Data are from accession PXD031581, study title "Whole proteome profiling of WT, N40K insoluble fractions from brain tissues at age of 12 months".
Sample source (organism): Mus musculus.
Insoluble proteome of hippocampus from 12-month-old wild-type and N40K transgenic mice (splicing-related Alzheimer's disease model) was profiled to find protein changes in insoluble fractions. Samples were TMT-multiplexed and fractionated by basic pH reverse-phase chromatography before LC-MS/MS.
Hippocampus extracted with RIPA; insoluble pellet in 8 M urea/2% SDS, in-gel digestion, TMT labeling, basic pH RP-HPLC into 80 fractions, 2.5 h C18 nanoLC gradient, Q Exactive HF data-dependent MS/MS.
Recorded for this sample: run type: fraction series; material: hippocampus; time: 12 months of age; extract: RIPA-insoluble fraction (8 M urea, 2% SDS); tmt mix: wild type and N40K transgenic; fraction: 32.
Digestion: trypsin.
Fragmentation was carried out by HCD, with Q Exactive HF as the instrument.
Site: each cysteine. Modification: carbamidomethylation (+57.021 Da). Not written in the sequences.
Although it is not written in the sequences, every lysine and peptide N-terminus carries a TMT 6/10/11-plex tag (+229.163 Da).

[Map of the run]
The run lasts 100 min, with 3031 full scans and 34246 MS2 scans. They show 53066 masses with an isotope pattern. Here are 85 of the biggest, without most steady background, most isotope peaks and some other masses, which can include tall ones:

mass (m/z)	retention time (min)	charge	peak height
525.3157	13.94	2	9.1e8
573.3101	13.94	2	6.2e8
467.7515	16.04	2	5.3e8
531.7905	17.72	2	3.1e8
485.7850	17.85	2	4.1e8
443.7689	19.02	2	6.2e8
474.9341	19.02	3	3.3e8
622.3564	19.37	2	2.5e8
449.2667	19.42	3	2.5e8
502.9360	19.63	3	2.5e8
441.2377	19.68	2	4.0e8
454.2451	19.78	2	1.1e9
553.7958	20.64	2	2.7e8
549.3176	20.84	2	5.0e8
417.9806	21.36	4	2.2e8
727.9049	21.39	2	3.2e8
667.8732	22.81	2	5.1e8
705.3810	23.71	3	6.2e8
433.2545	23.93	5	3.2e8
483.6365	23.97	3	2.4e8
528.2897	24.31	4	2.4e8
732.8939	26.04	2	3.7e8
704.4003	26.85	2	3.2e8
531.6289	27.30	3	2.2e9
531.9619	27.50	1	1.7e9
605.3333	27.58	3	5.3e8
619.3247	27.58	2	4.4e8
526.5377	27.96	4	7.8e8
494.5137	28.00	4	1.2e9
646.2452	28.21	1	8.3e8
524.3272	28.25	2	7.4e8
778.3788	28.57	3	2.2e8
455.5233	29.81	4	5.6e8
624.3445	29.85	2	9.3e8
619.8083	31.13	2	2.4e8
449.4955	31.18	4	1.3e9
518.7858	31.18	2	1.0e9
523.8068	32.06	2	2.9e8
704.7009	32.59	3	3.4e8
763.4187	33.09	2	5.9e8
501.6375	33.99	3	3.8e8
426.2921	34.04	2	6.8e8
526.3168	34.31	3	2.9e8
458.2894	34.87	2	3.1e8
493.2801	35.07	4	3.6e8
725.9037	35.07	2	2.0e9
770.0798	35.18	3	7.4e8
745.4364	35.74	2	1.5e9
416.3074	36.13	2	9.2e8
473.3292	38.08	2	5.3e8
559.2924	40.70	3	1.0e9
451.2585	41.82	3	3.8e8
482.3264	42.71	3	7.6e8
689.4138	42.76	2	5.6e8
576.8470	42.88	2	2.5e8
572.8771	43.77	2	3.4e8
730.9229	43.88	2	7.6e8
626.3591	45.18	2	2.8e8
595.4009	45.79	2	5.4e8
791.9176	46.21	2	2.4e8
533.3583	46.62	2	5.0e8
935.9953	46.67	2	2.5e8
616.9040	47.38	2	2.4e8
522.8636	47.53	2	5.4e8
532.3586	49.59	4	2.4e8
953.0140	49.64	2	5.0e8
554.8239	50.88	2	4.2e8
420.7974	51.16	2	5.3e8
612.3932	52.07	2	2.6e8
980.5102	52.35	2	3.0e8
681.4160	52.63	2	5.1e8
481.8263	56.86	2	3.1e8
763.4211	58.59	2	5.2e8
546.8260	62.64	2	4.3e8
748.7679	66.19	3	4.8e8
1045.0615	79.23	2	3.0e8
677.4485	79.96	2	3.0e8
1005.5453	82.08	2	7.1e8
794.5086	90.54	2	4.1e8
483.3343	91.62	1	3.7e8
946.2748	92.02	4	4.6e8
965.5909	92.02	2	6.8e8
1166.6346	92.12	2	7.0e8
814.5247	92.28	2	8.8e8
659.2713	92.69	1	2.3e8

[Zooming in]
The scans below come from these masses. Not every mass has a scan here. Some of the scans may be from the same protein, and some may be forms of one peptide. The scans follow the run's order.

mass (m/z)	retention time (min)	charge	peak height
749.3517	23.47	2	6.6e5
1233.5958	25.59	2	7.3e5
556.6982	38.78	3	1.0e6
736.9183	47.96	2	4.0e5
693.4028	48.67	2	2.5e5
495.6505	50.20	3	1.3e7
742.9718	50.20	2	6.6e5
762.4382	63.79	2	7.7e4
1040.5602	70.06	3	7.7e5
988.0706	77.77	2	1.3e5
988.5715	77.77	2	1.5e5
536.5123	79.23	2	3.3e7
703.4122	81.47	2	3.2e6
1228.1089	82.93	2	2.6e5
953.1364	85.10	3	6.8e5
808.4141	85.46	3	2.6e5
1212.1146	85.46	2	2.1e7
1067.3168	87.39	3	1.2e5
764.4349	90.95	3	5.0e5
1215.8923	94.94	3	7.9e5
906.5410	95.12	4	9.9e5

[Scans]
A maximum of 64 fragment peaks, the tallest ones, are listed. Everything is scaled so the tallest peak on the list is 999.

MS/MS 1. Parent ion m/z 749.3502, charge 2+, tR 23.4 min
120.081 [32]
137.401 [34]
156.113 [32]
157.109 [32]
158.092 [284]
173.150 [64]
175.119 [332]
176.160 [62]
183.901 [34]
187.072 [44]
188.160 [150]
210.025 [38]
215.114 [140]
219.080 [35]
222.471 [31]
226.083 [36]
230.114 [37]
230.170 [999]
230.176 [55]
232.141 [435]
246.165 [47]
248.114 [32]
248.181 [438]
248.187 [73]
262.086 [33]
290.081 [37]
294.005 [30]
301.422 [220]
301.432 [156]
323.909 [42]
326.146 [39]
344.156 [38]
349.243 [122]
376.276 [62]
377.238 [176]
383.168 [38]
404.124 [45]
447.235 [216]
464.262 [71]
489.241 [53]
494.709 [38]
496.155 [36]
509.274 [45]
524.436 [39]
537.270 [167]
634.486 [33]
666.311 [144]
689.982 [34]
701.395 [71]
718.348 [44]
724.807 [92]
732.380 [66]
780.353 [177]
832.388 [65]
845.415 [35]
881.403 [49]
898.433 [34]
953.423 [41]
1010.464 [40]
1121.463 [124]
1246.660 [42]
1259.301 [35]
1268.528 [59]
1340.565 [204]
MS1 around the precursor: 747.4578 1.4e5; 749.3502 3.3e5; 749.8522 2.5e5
Ions assigned: {"y1 +R": 175.12, "y2 +G": 232.14, "y5 +AGE": 489.24, "y7 +TQ": 718.35, "y8 +N": 832.39, "y10 +CE": 1121.46, "b1 +F": 377.24, "b2 +C": 537.27, "b3 +E": 666.31, "b4 +N": 780.35, "b5 +T": 881.40, "y1-H2O": 157.11, "y1-NH3": 158.09, "y2-NH3": 215.11, "y3-NH3": 344.16, "a1": 349.24, "a2": 509.27, "int CEN": 404.12, "imm(F)": 120.08, "tag ion": 230.17}
Candidates:
* FCENTQAGEGR (confidence 99%)

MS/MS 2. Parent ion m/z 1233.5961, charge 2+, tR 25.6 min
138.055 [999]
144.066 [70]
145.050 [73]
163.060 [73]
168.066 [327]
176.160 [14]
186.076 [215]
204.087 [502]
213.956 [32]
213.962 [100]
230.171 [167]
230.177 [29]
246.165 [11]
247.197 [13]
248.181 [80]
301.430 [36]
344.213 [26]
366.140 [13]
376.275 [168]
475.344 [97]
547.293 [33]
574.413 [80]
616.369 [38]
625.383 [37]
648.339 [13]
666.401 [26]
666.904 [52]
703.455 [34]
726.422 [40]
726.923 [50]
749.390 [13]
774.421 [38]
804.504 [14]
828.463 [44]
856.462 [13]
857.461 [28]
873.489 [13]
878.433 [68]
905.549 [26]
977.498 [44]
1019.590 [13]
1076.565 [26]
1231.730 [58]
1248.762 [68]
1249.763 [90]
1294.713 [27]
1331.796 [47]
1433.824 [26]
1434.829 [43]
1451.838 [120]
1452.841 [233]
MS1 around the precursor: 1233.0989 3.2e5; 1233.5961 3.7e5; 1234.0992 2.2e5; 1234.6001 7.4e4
Ions assigned: {"y1 +K": 376.28, "y2 +V": 475.34, "y3 +V": 574.41, "y4 +E": 703.46, "y5 +T": 804.50, "y6 +T": 905.55, "b1 +N": 344.21, "b5": 774.42, "b6 +V": 873.49, "b6-NH3": 856.46, "HexNAc fragment oxonium": 138.06, "HexNAc fragment oxonium": 144.07, "HexNAc-2H2O oxonium": 168.07, "HexNAc-H2O oxonium": 186.08, "HexNAc oxonium": 204.09, "HexHexNAc oxonium": 366.14, "Y1++": 726.42, "Y0": 1248.76, "Y1": 1451.84, "tag ion": 230.17, "Y1++ isotope": 726.92, "b6-NH3 isotope": 857.46, "Y0 isotope": 1249.76, "Y1 isotope": 1452.84}
Candidates:
* N(HexNAc2Hex5)TTEVVK picked at isotope +1 (confidence 90%)

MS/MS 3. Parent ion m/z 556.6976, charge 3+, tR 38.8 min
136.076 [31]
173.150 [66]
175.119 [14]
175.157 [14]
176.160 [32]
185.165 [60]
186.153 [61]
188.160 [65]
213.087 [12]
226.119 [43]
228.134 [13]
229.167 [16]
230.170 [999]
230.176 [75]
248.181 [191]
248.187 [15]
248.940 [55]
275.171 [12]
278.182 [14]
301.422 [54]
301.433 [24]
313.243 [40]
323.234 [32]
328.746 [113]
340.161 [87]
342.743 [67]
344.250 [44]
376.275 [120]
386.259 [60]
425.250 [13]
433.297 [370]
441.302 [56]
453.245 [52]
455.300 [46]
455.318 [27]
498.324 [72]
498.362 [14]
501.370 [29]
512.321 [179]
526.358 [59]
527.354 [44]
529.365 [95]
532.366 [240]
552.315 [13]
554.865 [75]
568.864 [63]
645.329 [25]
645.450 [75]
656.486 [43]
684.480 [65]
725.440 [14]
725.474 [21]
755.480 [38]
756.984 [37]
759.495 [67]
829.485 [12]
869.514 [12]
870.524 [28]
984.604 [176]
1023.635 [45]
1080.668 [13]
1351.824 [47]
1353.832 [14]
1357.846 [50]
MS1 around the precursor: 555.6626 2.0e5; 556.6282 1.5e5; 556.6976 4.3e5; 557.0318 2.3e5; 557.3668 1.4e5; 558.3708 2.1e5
Ions assigned: {"y1 +K": 376.28, "y2 +G": 433.30, "y3 +V": 532.37, "y4 +L": 645.45, "y5 +N": 759.50, "y7 +PQ": 984.60, "b2 +PK": 684.48, "b2++": 342.74, "b4++ +PQ": 455.30, "b5 +N": 1023.64, "b5++": 512.32, "b6++ +L": 568.86, "y6-NH3": 870.52, "a2": 656.49, "int PQN": 340.16, "int PQNL": 453.25, "int PQNLV": 552.32, "tag ion": 230.17}
Candidates:
* PKPQNLVGK (confidence 99%)

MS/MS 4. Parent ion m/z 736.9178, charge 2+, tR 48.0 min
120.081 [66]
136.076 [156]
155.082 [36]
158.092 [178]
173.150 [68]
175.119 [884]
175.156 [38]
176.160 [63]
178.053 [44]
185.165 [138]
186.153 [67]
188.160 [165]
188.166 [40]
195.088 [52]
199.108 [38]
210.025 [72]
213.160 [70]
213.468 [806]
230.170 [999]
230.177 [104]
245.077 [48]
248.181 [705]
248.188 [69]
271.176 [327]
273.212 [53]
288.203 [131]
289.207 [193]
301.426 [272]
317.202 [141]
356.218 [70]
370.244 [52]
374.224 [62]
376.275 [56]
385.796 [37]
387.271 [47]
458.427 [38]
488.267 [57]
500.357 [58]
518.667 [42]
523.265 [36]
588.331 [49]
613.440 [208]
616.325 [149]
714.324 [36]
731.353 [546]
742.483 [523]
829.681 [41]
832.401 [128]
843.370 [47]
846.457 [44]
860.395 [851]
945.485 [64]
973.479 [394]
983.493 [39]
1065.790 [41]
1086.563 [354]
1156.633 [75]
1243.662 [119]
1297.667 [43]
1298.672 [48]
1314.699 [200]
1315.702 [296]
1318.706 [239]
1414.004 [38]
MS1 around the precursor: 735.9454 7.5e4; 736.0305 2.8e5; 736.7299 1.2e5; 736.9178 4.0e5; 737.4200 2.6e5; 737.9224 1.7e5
Ions assigned: {"y1 +R": 175.12, "y2 +I": 288.20, "y3 +V": 387.27, "y4 +L": 500.36, "y5 +I": 613.44, "y6 +E": 742.48, "y10": 1156.63, "b1 +S": 317.20, "b2 +G": 374.22, "b3 +N": 488.27, "b4 +Q": 616.33, "b5 +D": 731.35, "b6 +E": 860.40, "b7 +I": 973.48, "b8 +L": 1086.56, "y1-NH3": 158.09, "y2-NH3": 271.18, "y3-NH3": 370.24, "b5-NH3": 714.32, "b6-NH3": 843.37, "a1": 289.21, "a4": 588.33, "a6": 832.40, "a7": 945.49, "int LV-CO": 185.17, "int LV": 213.16, "int DE": 245.08, "int EIL": 356.22, "tag ion": 230.17}
Candidates:
* SGNQDEILVIR (confidence 99%)

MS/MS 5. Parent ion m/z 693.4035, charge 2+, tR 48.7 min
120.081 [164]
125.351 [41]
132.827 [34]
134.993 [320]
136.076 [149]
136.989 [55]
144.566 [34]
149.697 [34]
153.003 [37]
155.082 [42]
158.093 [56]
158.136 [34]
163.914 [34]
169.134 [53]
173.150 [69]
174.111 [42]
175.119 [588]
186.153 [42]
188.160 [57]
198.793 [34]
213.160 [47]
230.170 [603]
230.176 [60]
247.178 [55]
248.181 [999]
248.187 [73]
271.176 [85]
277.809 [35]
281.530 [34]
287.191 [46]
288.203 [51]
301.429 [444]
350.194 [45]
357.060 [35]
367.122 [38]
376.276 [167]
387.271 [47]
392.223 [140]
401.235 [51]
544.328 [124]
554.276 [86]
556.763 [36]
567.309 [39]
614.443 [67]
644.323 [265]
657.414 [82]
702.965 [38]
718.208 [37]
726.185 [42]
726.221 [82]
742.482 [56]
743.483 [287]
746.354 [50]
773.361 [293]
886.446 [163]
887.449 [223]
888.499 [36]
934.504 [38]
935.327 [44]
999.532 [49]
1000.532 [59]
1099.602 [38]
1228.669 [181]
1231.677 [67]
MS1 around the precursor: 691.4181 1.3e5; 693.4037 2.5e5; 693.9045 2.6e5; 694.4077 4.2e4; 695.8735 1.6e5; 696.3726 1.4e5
Relative to scan 4, the neutral mass is about 87.03 Da lighter. Recurring here: that scan's y1, y2, y3 and y6. Moved by the same mass: that scan's b2 to 287.19 (b1 here), b3 to 401.24 (b2 here), b5 to 644.32 (b4 here), b6 to 773.36 (b5 here), b7 to 886.45 (b6 here).
Ions assigned: {"y1 +R": 175.12, "y2 +I": 288.20, "y3 +V": 387.27, "y6 +EIL": 742.48, "y9 +NQD": 1099.60, "b1 +G": 287.19, "b2 +N": 401.24, "b4 +QD": 644.32, "b5 +E": 773.36, "b6 +I": 886.45, "b7 +L": 999.53, "y1-NH3": 158.09, "y2-NH3": 271.18, "tag ion": 230.17, "b7 isotope": 1000.53}
Candidates:
* GNQDEILVIR (confidence 99%)

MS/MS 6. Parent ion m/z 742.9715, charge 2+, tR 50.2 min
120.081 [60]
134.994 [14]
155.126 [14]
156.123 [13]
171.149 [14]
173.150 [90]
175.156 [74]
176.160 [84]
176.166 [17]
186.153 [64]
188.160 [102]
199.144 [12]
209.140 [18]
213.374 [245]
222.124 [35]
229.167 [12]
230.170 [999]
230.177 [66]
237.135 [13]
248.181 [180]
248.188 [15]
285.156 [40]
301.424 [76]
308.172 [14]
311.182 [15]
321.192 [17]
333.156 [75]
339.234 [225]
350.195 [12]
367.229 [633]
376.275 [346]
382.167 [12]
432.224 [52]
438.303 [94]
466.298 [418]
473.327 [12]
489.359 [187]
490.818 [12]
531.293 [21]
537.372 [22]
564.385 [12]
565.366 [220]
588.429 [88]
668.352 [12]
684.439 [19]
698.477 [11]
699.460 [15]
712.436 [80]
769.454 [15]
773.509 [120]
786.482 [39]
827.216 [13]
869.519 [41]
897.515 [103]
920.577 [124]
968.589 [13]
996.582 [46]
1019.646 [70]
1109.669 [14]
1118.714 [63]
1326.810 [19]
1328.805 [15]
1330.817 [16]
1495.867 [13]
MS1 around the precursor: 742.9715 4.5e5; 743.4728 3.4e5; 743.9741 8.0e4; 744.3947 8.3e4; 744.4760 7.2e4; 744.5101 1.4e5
Ions assigned: {"y1 +K": 376.28, "y2 +I": 489.36, "y3 +V": 588.43, "y5 +GQ": 773.51, "y6 +F": 920.58, "y7 +V": 1019.65, "y8 +V": 1118.71, "b1 +H": 367.23, "b2 +V": 466.30, "b3 +V": 565.37, "b4 +F": 712.44, "b5 +G": 769.45, "b6 +Q": 897.52, "b7 +V": 996.58, "b8 +I": 1109.67, "y4-H2O": 698.48, "y4-NH3": 699.46, "a1": 339.23, "a2": 438.30, "a3": 537.37, "a4": 684.44, "a6": 869.52, "a7": 968.59, "int VV-CO": 171.15, "int VV": 199.14, "int GQV": 285.16, "int FGQ": 333.16, "int VFGQ": 432.22, "imm(F)": 120.08, "tag ion": 230.17}
Candidates:
* HVVFGQVIK (confidence 99%)

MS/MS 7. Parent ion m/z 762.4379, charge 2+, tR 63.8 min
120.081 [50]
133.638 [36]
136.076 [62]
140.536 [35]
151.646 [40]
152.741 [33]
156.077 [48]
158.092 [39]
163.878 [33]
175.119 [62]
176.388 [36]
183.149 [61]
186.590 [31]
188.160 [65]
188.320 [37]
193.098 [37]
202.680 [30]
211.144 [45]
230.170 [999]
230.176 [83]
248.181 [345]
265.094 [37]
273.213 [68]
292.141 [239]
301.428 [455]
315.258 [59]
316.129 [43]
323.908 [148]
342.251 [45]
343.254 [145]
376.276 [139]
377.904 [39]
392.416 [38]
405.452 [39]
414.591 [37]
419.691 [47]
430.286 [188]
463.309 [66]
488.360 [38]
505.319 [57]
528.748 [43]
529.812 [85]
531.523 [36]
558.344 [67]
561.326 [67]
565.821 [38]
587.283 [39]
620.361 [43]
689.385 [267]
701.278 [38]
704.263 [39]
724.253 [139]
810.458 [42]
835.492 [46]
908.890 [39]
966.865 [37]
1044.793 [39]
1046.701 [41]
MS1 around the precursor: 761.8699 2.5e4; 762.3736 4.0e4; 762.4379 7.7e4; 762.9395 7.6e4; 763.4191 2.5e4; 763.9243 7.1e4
Ions assigned: {"y1 +K": 376.28, "y2 +S": 463.31, "y5 +LQM": 835.49, "b1 +L": 343.25, "b2 +S": 430.29, "b3 +M": 561.33, "b4 +Q": 689.39, "a1": 315.26, "tag ion": 230.17}
Candidates:
* LSMQLQMSK (confidence 80%)

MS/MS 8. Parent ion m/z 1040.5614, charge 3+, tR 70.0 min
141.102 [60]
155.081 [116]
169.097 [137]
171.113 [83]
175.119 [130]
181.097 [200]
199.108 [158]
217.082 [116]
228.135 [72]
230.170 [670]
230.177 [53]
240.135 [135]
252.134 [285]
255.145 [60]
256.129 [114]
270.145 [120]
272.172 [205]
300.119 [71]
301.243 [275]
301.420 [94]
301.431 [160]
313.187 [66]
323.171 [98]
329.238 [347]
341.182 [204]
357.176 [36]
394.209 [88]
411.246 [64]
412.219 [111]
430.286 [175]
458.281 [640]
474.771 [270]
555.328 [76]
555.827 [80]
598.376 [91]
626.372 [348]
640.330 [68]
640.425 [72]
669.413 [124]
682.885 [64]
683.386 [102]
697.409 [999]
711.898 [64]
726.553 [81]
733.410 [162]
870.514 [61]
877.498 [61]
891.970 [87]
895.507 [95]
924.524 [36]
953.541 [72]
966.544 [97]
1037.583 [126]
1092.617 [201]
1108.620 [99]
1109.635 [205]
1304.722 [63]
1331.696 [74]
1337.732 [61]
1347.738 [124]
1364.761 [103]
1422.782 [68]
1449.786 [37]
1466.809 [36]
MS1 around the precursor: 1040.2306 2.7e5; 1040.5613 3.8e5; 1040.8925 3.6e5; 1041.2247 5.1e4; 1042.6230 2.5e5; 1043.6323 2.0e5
Ions assigned: none made
Candidates: unknown

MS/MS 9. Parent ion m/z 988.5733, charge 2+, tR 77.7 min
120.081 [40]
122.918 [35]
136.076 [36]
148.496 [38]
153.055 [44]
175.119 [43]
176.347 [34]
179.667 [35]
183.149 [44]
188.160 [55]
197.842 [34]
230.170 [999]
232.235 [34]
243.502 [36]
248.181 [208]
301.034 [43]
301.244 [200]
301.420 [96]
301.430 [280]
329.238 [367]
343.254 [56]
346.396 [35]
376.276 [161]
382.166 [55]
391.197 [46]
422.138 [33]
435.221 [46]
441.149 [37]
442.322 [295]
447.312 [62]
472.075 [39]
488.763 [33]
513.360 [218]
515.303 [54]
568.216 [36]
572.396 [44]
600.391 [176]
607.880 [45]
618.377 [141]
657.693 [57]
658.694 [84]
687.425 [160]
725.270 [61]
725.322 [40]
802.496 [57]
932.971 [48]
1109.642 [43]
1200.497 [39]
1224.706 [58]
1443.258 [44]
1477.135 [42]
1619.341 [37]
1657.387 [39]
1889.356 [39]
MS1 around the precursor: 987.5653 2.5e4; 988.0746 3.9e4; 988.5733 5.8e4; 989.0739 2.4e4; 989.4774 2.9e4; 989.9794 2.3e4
Ions assigned: {"y1 +K": 376.28, "y2 +A": 447.31, "y4 +GN": 618.38, "y6 +AI": 802.50, "b1 +V": 329.24, "b2 +L": 442.32, "b3 +A": 513.36, "b4 +S": 600.39, "b5 +S": 687.43, "b9-CH4SO": 1109.64, "a1": 301.24, "a4": 572.40, "tag ion": 230.17}
Candidates:
* VLASSPIM(ox)EAIGNAK picked at isotope +1 (confidence 85%)
* VLASSP(ox)IMEAIGNAK picked at isotope +1 (confidence 10%)
These differ only in where the modification sits.

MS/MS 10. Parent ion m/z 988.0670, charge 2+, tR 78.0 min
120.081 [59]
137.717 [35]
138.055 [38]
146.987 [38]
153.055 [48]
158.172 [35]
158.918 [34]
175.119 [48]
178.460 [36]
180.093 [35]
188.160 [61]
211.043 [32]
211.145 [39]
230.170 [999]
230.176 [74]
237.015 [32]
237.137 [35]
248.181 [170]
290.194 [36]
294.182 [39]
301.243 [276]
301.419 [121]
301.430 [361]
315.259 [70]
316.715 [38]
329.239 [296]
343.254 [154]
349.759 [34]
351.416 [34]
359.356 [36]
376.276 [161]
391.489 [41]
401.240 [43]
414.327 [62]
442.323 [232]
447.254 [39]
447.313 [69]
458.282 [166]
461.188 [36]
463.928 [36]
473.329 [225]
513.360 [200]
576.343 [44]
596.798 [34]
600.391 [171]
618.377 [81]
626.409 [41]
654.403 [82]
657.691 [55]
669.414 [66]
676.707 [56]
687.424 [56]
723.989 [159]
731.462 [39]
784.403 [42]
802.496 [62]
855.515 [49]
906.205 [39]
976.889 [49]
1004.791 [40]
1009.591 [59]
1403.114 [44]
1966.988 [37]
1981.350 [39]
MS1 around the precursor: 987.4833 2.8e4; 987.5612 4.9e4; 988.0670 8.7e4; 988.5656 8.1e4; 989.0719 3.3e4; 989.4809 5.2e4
Ions assigned: {"y1 +K": 376.28, "y2 +A": 447.31, "y4 +GN": 618.38, "y5 +I": 731.46, "y6 +A": 802.50, "b1 +V": 329.24, "b2 +L": 442.32, "b3 +A": 513.36, "b4 +S": 600.39, "b5 +S": 687.42, "b5-H2O": 669.41, "a1": 301.24, "a2": 414.33, "tag ion": 230.17}
Candidates:
* VLASSPIM(ox)EAIGNAK (confidence 99%)

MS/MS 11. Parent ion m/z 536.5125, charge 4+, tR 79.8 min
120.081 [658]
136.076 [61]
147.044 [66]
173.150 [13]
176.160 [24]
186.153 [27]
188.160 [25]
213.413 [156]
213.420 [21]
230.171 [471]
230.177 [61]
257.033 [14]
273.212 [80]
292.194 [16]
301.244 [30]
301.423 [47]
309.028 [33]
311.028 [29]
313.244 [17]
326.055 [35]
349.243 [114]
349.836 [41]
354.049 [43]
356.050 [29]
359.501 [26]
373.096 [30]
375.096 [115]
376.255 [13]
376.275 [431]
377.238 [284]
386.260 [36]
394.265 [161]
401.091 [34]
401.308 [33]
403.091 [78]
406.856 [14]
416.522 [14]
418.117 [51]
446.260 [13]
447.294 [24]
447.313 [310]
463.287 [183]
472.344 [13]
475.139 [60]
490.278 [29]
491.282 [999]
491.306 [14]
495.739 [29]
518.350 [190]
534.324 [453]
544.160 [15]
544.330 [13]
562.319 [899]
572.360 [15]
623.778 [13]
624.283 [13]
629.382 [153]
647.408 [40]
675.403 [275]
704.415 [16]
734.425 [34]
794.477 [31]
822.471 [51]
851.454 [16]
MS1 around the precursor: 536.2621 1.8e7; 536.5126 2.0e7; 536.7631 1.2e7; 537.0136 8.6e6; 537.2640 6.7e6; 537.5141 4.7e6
Ions assigned: none made
Candidates: unassigned

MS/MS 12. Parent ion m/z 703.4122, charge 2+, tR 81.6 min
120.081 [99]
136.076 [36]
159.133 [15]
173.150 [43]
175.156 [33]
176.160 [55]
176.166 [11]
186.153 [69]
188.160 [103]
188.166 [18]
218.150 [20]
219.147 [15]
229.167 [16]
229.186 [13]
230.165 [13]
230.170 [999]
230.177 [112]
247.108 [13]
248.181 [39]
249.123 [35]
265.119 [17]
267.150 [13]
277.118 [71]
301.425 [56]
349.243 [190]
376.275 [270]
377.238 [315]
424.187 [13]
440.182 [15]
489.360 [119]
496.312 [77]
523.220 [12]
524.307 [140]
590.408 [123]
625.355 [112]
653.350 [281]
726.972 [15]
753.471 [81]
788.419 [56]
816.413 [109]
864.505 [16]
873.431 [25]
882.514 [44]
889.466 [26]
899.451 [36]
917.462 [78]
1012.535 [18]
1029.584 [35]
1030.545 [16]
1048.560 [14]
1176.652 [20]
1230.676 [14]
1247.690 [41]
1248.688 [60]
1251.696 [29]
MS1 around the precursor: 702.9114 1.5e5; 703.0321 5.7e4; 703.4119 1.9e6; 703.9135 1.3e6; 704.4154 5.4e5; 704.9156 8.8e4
Ions assigned: {"y1 +K": 376.28, "y2 +L": 489.36, "y3 +T": 590.41, "y4 +Y": 753.47, "y5 +E": 882.51, "y6 +F": 1029.58, "b1 +F": 377.24, "b2 +F": 524.31, "b3 +E": 653.35, "b4 +Y": 816.41, "b5 +T": 917.46, "b6 +L": 1030.55, "y5-H2O": 864.51, "b5-H2O": 899.45, "b6-H2O": 1012.54, "a1": 349.24, "a2": 496.31, "a3": 625.36, "a4": 788.42, "a5": 889.47, "int YT-H2O": 247.11, "int FE-CO": 249.12, "int YT": 265.12, "int FE": 277.12, "int FEY": 440.18, "imm(F)": 120.08, "imm(Y)": 136.08, "tag ion": 230.17}
Candidates:
* FFEYTLK (confidence 99%)

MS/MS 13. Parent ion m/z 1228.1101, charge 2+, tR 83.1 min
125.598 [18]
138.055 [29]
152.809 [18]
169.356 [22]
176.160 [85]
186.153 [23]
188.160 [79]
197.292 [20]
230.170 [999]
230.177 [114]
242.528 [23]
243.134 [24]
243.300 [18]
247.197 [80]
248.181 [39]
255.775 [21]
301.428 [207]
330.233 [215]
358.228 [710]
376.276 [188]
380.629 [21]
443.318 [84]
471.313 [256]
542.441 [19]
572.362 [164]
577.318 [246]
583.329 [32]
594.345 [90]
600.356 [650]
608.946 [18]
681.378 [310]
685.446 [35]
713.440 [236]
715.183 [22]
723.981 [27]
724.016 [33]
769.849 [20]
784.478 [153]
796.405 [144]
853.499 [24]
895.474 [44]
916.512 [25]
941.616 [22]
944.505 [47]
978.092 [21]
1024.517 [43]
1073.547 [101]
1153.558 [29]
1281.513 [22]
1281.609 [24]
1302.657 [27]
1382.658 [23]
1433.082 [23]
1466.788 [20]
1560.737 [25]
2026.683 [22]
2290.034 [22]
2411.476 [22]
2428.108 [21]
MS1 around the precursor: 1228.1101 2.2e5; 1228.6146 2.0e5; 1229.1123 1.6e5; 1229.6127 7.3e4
Ions assigned: {"y1 +K": 376.28, "y2 +W(diox)": 594.35, "y3 +S": 681.38, "y4 +D": 796.41, "y5 +V": 895.47, "y6 +E": 1024.52, "y7 +E": 1153.56, "y8 +Q": 1281.61, "y9 +T": 1382.66, "b1 +Q": 358.23, "b2 +L": 471.31, "b3 +E": 600.36, "b4 +L": 713.44, "b5 +A": 784.48, "b6 +C": 944.51, "b7 +E": 1073.55, "b9 +TQ": 1302.66, "b11 +EE": 1560.74, "y2-NH3": 577.32, "b3-NH3": 583.33, "a1": 330.23, "a2": 443.32, "a3": 572.36, "a4": 685.45, "a6": 916.51, "int LE": 243.13, "tag ion": 230.17}
Candidates:
* QLELACETQEEVDSW(diox)K (confidence 90%)

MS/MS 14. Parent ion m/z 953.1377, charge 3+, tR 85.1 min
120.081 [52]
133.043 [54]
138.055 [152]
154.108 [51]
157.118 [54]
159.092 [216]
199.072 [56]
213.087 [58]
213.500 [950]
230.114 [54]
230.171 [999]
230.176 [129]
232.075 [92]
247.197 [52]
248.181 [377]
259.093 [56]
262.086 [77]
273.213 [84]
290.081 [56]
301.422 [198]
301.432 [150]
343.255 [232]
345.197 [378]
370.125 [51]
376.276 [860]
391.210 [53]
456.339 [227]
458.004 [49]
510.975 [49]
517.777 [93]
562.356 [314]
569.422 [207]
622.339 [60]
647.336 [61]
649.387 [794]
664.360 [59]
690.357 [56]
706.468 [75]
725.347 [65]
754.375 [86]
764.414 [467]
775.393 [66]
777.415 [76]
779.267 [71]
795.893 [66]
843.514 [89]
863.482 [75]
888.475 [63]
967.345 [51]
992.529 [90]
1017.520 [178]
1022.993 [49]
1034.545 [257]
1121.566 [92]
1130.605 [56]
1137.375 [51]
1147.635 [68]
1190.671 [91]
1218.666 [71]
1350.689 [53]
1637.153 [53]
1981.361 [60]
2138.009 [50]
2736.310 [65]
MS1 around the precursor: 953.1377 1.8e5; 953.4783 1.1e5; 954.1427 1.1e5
Ions assigned: {"y1 +K": 376.28, "y2 +W": 562.36, "y3 +S": 649.39, "y4 +D": 764.41, "y5 +V": 863.48, "y6 +E": 992.53, "y7 +E": 1121.57, "b1 +D": 345.20, "b3 +YR": 664.36, "b6 +QLE": 1034.55, "b6++": 517.78, "b7 +L": 1147.64, "b8 +A": 1218.67, "b10++ +CE": 754.38, "b3-NH3": 647.34, "b4-NH3": 775.39, "b5-NH3": 888.48, "b6-NH3": 1017.52, "b7-NH3": 1130.61, "b11-H2O++": 795.89, "a8": 1190.67, "int TQ": 230.11, "int AC": 232.08, "int EE": 259.09, "int CE-CO": 262.09, "int CE": 290.08, "imm(C(cam))": 133.04, "imm(W)": 159.09, "tag ion": 230.17}
Candidates:
* DYRQLELACETQEEVDSWK (confidence 90%)

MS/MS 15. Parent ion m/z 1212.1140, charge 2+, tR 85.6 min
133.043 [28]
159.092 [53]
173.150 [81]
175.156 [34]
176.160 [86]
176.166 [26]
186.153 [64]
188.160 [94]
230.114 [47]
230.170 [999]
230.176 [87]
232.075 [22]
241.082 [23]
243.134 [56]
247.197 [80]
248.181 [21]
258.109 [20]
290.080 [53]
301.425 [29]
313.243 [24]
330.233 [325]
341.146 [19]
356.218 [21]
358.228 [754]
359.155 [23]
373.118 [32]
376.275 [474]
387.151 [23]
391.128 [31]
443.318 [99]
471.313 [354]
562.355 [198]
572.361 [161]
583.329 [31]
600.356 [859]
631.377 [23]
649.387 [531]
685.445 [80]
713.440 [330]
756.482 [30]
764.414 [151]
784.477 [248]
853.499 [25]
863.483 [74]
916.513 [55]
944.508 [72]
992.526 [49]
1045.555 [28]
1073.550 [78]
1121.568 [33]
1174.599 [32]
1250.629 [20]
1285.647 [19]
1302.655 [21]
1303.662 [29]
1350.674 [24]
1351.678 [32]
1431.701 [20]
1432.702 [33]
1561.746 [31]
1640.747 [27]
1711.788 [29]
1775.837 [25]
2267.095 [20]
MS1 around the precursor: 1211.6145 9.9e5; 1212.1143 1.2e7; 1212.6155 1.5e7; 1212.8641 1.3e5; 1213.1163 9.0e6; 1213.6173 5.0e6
Relative to scan 13, the neutral mass is about 31.99 Da lighter. Shared peaks include scan 13's b2, b3, b4, b5, b6, b7, b9 and y1. Moved by the same mass: scan 13's y2 to 562.36, y3 to 649.39, y4 to 764.41, y5 to 863.48, y6 to 992.53.
Ions assigned: {"y1 +K": 376.28, "y2 +W": 562.36, "y3 +S": 649.39, "y4 +D": 764.41, "y5 +V": 863.48, "y6 +E": 992.53, "y7 +E": 1121.57, "y9 +TQ": 1350.67, "b1 +Q": 358.23, "b2 +L": 471.31, "b3 +E": 600.36, "b4 +L": 713.44, "b5 +A": 784.48, "b6 +C": 944.51, "b7 +E": 1073.55, "b8 +T": 1174.60, "b9 +Q": 1302.66, "b10 +E": 1431.70, "y3-H2O": 631.38, "b3-NH3": 583.33, "a1": 330.23, "a2": 443.32, "a3": 572.36, "a4": 685.45, "a5": 756.48, "a6": 916.51, "a7": 1045.56, "int TQ": 230.11, "int AC": 232.08, "int LE": 243.13, "int QE": 258.11, "int CE": 290.08, "int ETQ-H2O": 341.15, "int LEL": 356.22, "int ETQ": 359.16, "int CET-H2O": 373.12, "int QEE": 387.15, "int CET": 391.13, "imm(C(cam))": 133.04, "imm(W)": 159.09, "tag ion": 230.17, "b9 isotope": 1303.66, "y9 isotope": 1351.68, "b10 isotope": 1432.70}
Candidates:
* QLELACETQEEVDSWK (confidence 99%)

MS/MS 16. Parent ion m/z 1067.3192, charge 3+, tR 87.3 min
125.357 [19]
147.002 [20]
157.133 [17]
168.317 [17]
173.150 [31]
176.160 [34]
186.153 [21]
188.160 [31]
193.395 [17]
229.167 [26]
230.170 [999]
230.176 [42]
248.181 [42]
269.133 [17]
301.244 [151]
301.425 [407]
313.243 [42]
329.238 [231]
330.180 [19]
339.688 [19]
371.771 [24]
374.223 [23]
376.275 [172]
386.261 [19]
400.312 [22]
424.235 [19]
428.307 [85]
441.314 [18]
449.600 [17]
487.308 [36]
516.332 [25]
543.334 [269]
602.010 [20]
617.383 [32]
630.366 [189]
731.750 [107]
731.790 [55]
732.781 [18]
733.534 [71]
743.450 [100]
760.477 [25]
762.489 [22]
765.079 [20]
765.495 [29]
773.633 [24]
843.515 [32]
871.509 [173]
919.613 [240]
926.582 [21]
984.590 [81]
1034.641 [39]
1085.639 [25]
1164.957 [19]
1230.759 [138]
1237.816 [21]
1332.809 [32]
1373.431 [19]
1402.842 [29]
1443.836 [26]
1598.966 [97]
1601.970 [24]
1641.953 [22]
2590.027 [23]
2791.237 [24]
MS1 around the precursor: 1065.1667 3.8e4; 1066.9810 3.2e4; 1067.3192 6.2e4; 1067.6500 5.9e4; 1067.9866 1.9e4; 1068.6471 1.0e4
Ions assigned: {"y1 +K": 376.28, "y2 +K": 733.53, "y3 +W": 919.61, "y4 +D": 1034.64, "y6 +PV": 1230.76, "y8 +AT": 1402.84, "y10 +PV": 1598.97, "b1 +V": 329.24, "b2 +V": 428.31, "b3 +D": 543.33, "b4 +S": 630.37, "b5 +L": 743.45, "b6 +Q": 871.51, "b7 +L": 984.59, "b8 +T": 1085.64, "a1": 301.24, "a2": 400.31, "a6": 843.52, "int GTK": 516.33, "int TGTK": 617.38, "tag ion": 230.17}
Candidates:
* VVDSLQLTGTKPVATPVDWKK picked at isotope +1 (confidence 99%)

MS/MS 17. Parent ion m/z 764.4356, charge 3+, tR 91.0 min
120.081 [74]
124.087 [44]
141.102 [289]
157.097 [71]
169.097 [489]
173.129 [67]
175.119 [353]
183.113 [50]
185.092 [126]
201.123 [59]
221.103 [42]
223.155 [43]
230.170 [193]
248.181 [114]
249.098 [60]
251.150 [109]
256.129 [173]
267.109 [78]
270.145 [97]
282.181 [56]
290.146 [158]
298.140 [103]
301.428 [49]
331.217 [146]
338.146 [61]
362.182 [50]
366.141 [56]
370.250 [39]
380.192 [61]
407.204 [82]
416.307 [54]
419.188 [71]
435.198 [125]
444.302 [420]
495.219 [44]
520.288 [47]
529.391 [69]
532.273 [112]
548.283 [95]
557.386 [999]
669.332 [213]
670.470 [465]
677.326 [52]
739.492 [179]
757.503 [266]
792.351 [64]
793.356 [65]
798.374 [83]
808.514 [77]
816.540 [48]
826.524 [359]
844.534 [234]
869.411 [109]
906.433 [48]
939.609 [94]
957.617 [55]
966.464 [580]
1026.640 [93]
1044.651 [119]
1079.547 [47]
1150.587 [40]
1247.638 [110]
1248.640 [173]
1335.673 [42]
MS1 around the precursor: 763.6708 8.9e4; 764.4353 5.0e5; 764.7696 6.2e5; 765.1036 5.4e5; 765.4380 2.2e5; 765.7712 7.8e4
Ions assigned: {"y1 +R": 175.12, "y2 +D": 290.15, "y3 +E": 419.19, "y4 +L": 532.27, "y5 +H": 669.33, "y6 +E": 798.37, "y7 +A": 869.41, "y8 +P": 966.46, "y9 +L": 1079.55, "y10 +A": 1150.59, "y11 +P": 1247.64, "b1 +T": 331.22, "b2 +L": 444.30, "b3 +L": 557.39, "b4 +I": 670.47, "b5 +S": 757.50, "b6 +S": 844.53, "b7 +L": 957.62, "b8 +S": 1044.65, "b5-H2O": 739.49, "b6-H2O": 826.52, "b7-H2O": 939.61, "b8-H2O": 1026.64, "a2": 416.31, "a3": 529.39, "a6": 816.54, "int PA-CO": 141.10, "int SP-CO": 157.10, "int PA": 169.10, "int IS-CO": 173.13, "int IS-H2O": 183.11, "int SP": 185.09, "int IS": 201.12, "int HL-CO": 223.16, "int EH-H2O": 249.10, "int HL": 251.15, "int SPA": 256.13, "int EH": 267.11, "int PAL": 282.18, "int PAE": 298.14, "int AEH": 338.15, "int EHL-H2O": 362.18, "int EHL": 380.19, "int PAEH": 435.20, "int HLED": 495.22, "int PAEHL": 548.28, "int PAEHLE": 677.33, "tag ion": 230.17}
Candidates:
* TLLISSLSPALPAEHLEDR (confidence 99%)

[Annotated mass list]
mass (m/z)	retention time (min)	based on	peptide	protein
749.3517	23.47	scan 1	FCENTQAGEGR	Glg1
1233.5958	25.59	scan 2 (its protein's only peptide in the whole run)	N(HexNAc2Hex5)TTEVVK picked at isotope +1	Gabrg2 (rests on one peptide)
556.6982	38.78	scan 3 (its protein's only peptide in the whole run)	PKPQNLVGK	Ccdc187 (rests on one peptide)
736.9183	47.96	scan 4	SGNQDEILVIR	Dnm1
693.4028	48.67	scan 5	GNQDEILVIR	Dnm1
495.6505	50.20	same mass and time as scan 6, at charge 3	HVVFGQVIK	Ppid
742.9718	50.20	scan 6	HVVFGQVIK	Ppid
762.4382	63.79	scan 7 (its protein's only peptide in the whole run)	LSMQLQMSK (uncertain)	Senp6, if the peptide is right (rests on one peptide)
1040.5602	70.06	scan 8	unlabelled	-
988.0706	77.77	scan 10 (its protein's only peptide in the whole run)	VLASSPIM(ox)EAIGNAK	Myo5b (rests on one peptide)
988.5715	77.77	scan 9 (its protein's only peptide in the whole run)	VLASSPIM(ox)EAIGNAK picked at isotope +1 (site uncertain)	Myo5b (rests on one peptide)
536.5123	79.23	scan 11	unlabelled	-
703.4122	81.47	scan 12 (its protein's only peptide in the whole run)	FFEYTLK	Slc9a7 (rests on one peptide)
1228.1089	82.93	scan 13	QLELACETQEEVDSW(diox)K	Dnm1
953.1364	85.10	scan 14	DYRQLELACETQEEVDSWK	Dnm1
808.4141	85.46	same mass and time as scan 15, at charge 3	QLELACETQEEVDSWK	Dnm1
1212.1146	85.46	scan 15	QLELACETQEEVDSWK	Dnm1
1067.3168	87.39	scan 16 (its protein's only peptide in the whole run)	VVDSLQLTGTKPVATPVDWKK picked at isotope +1	Prdx6 (rests on one peptide)
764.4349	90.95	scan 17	TLLISSLSPALPAEHLEDR	Rbm15b
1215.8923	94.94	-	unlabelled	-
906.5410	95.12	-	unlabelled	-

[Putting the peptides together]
- Scans 4, 5, 13, 14 and 15: 4 peptides of Dynamin-1 (Dnm1, P39053). These scans cover residues 512-522 and 599-617 of its 867 residues.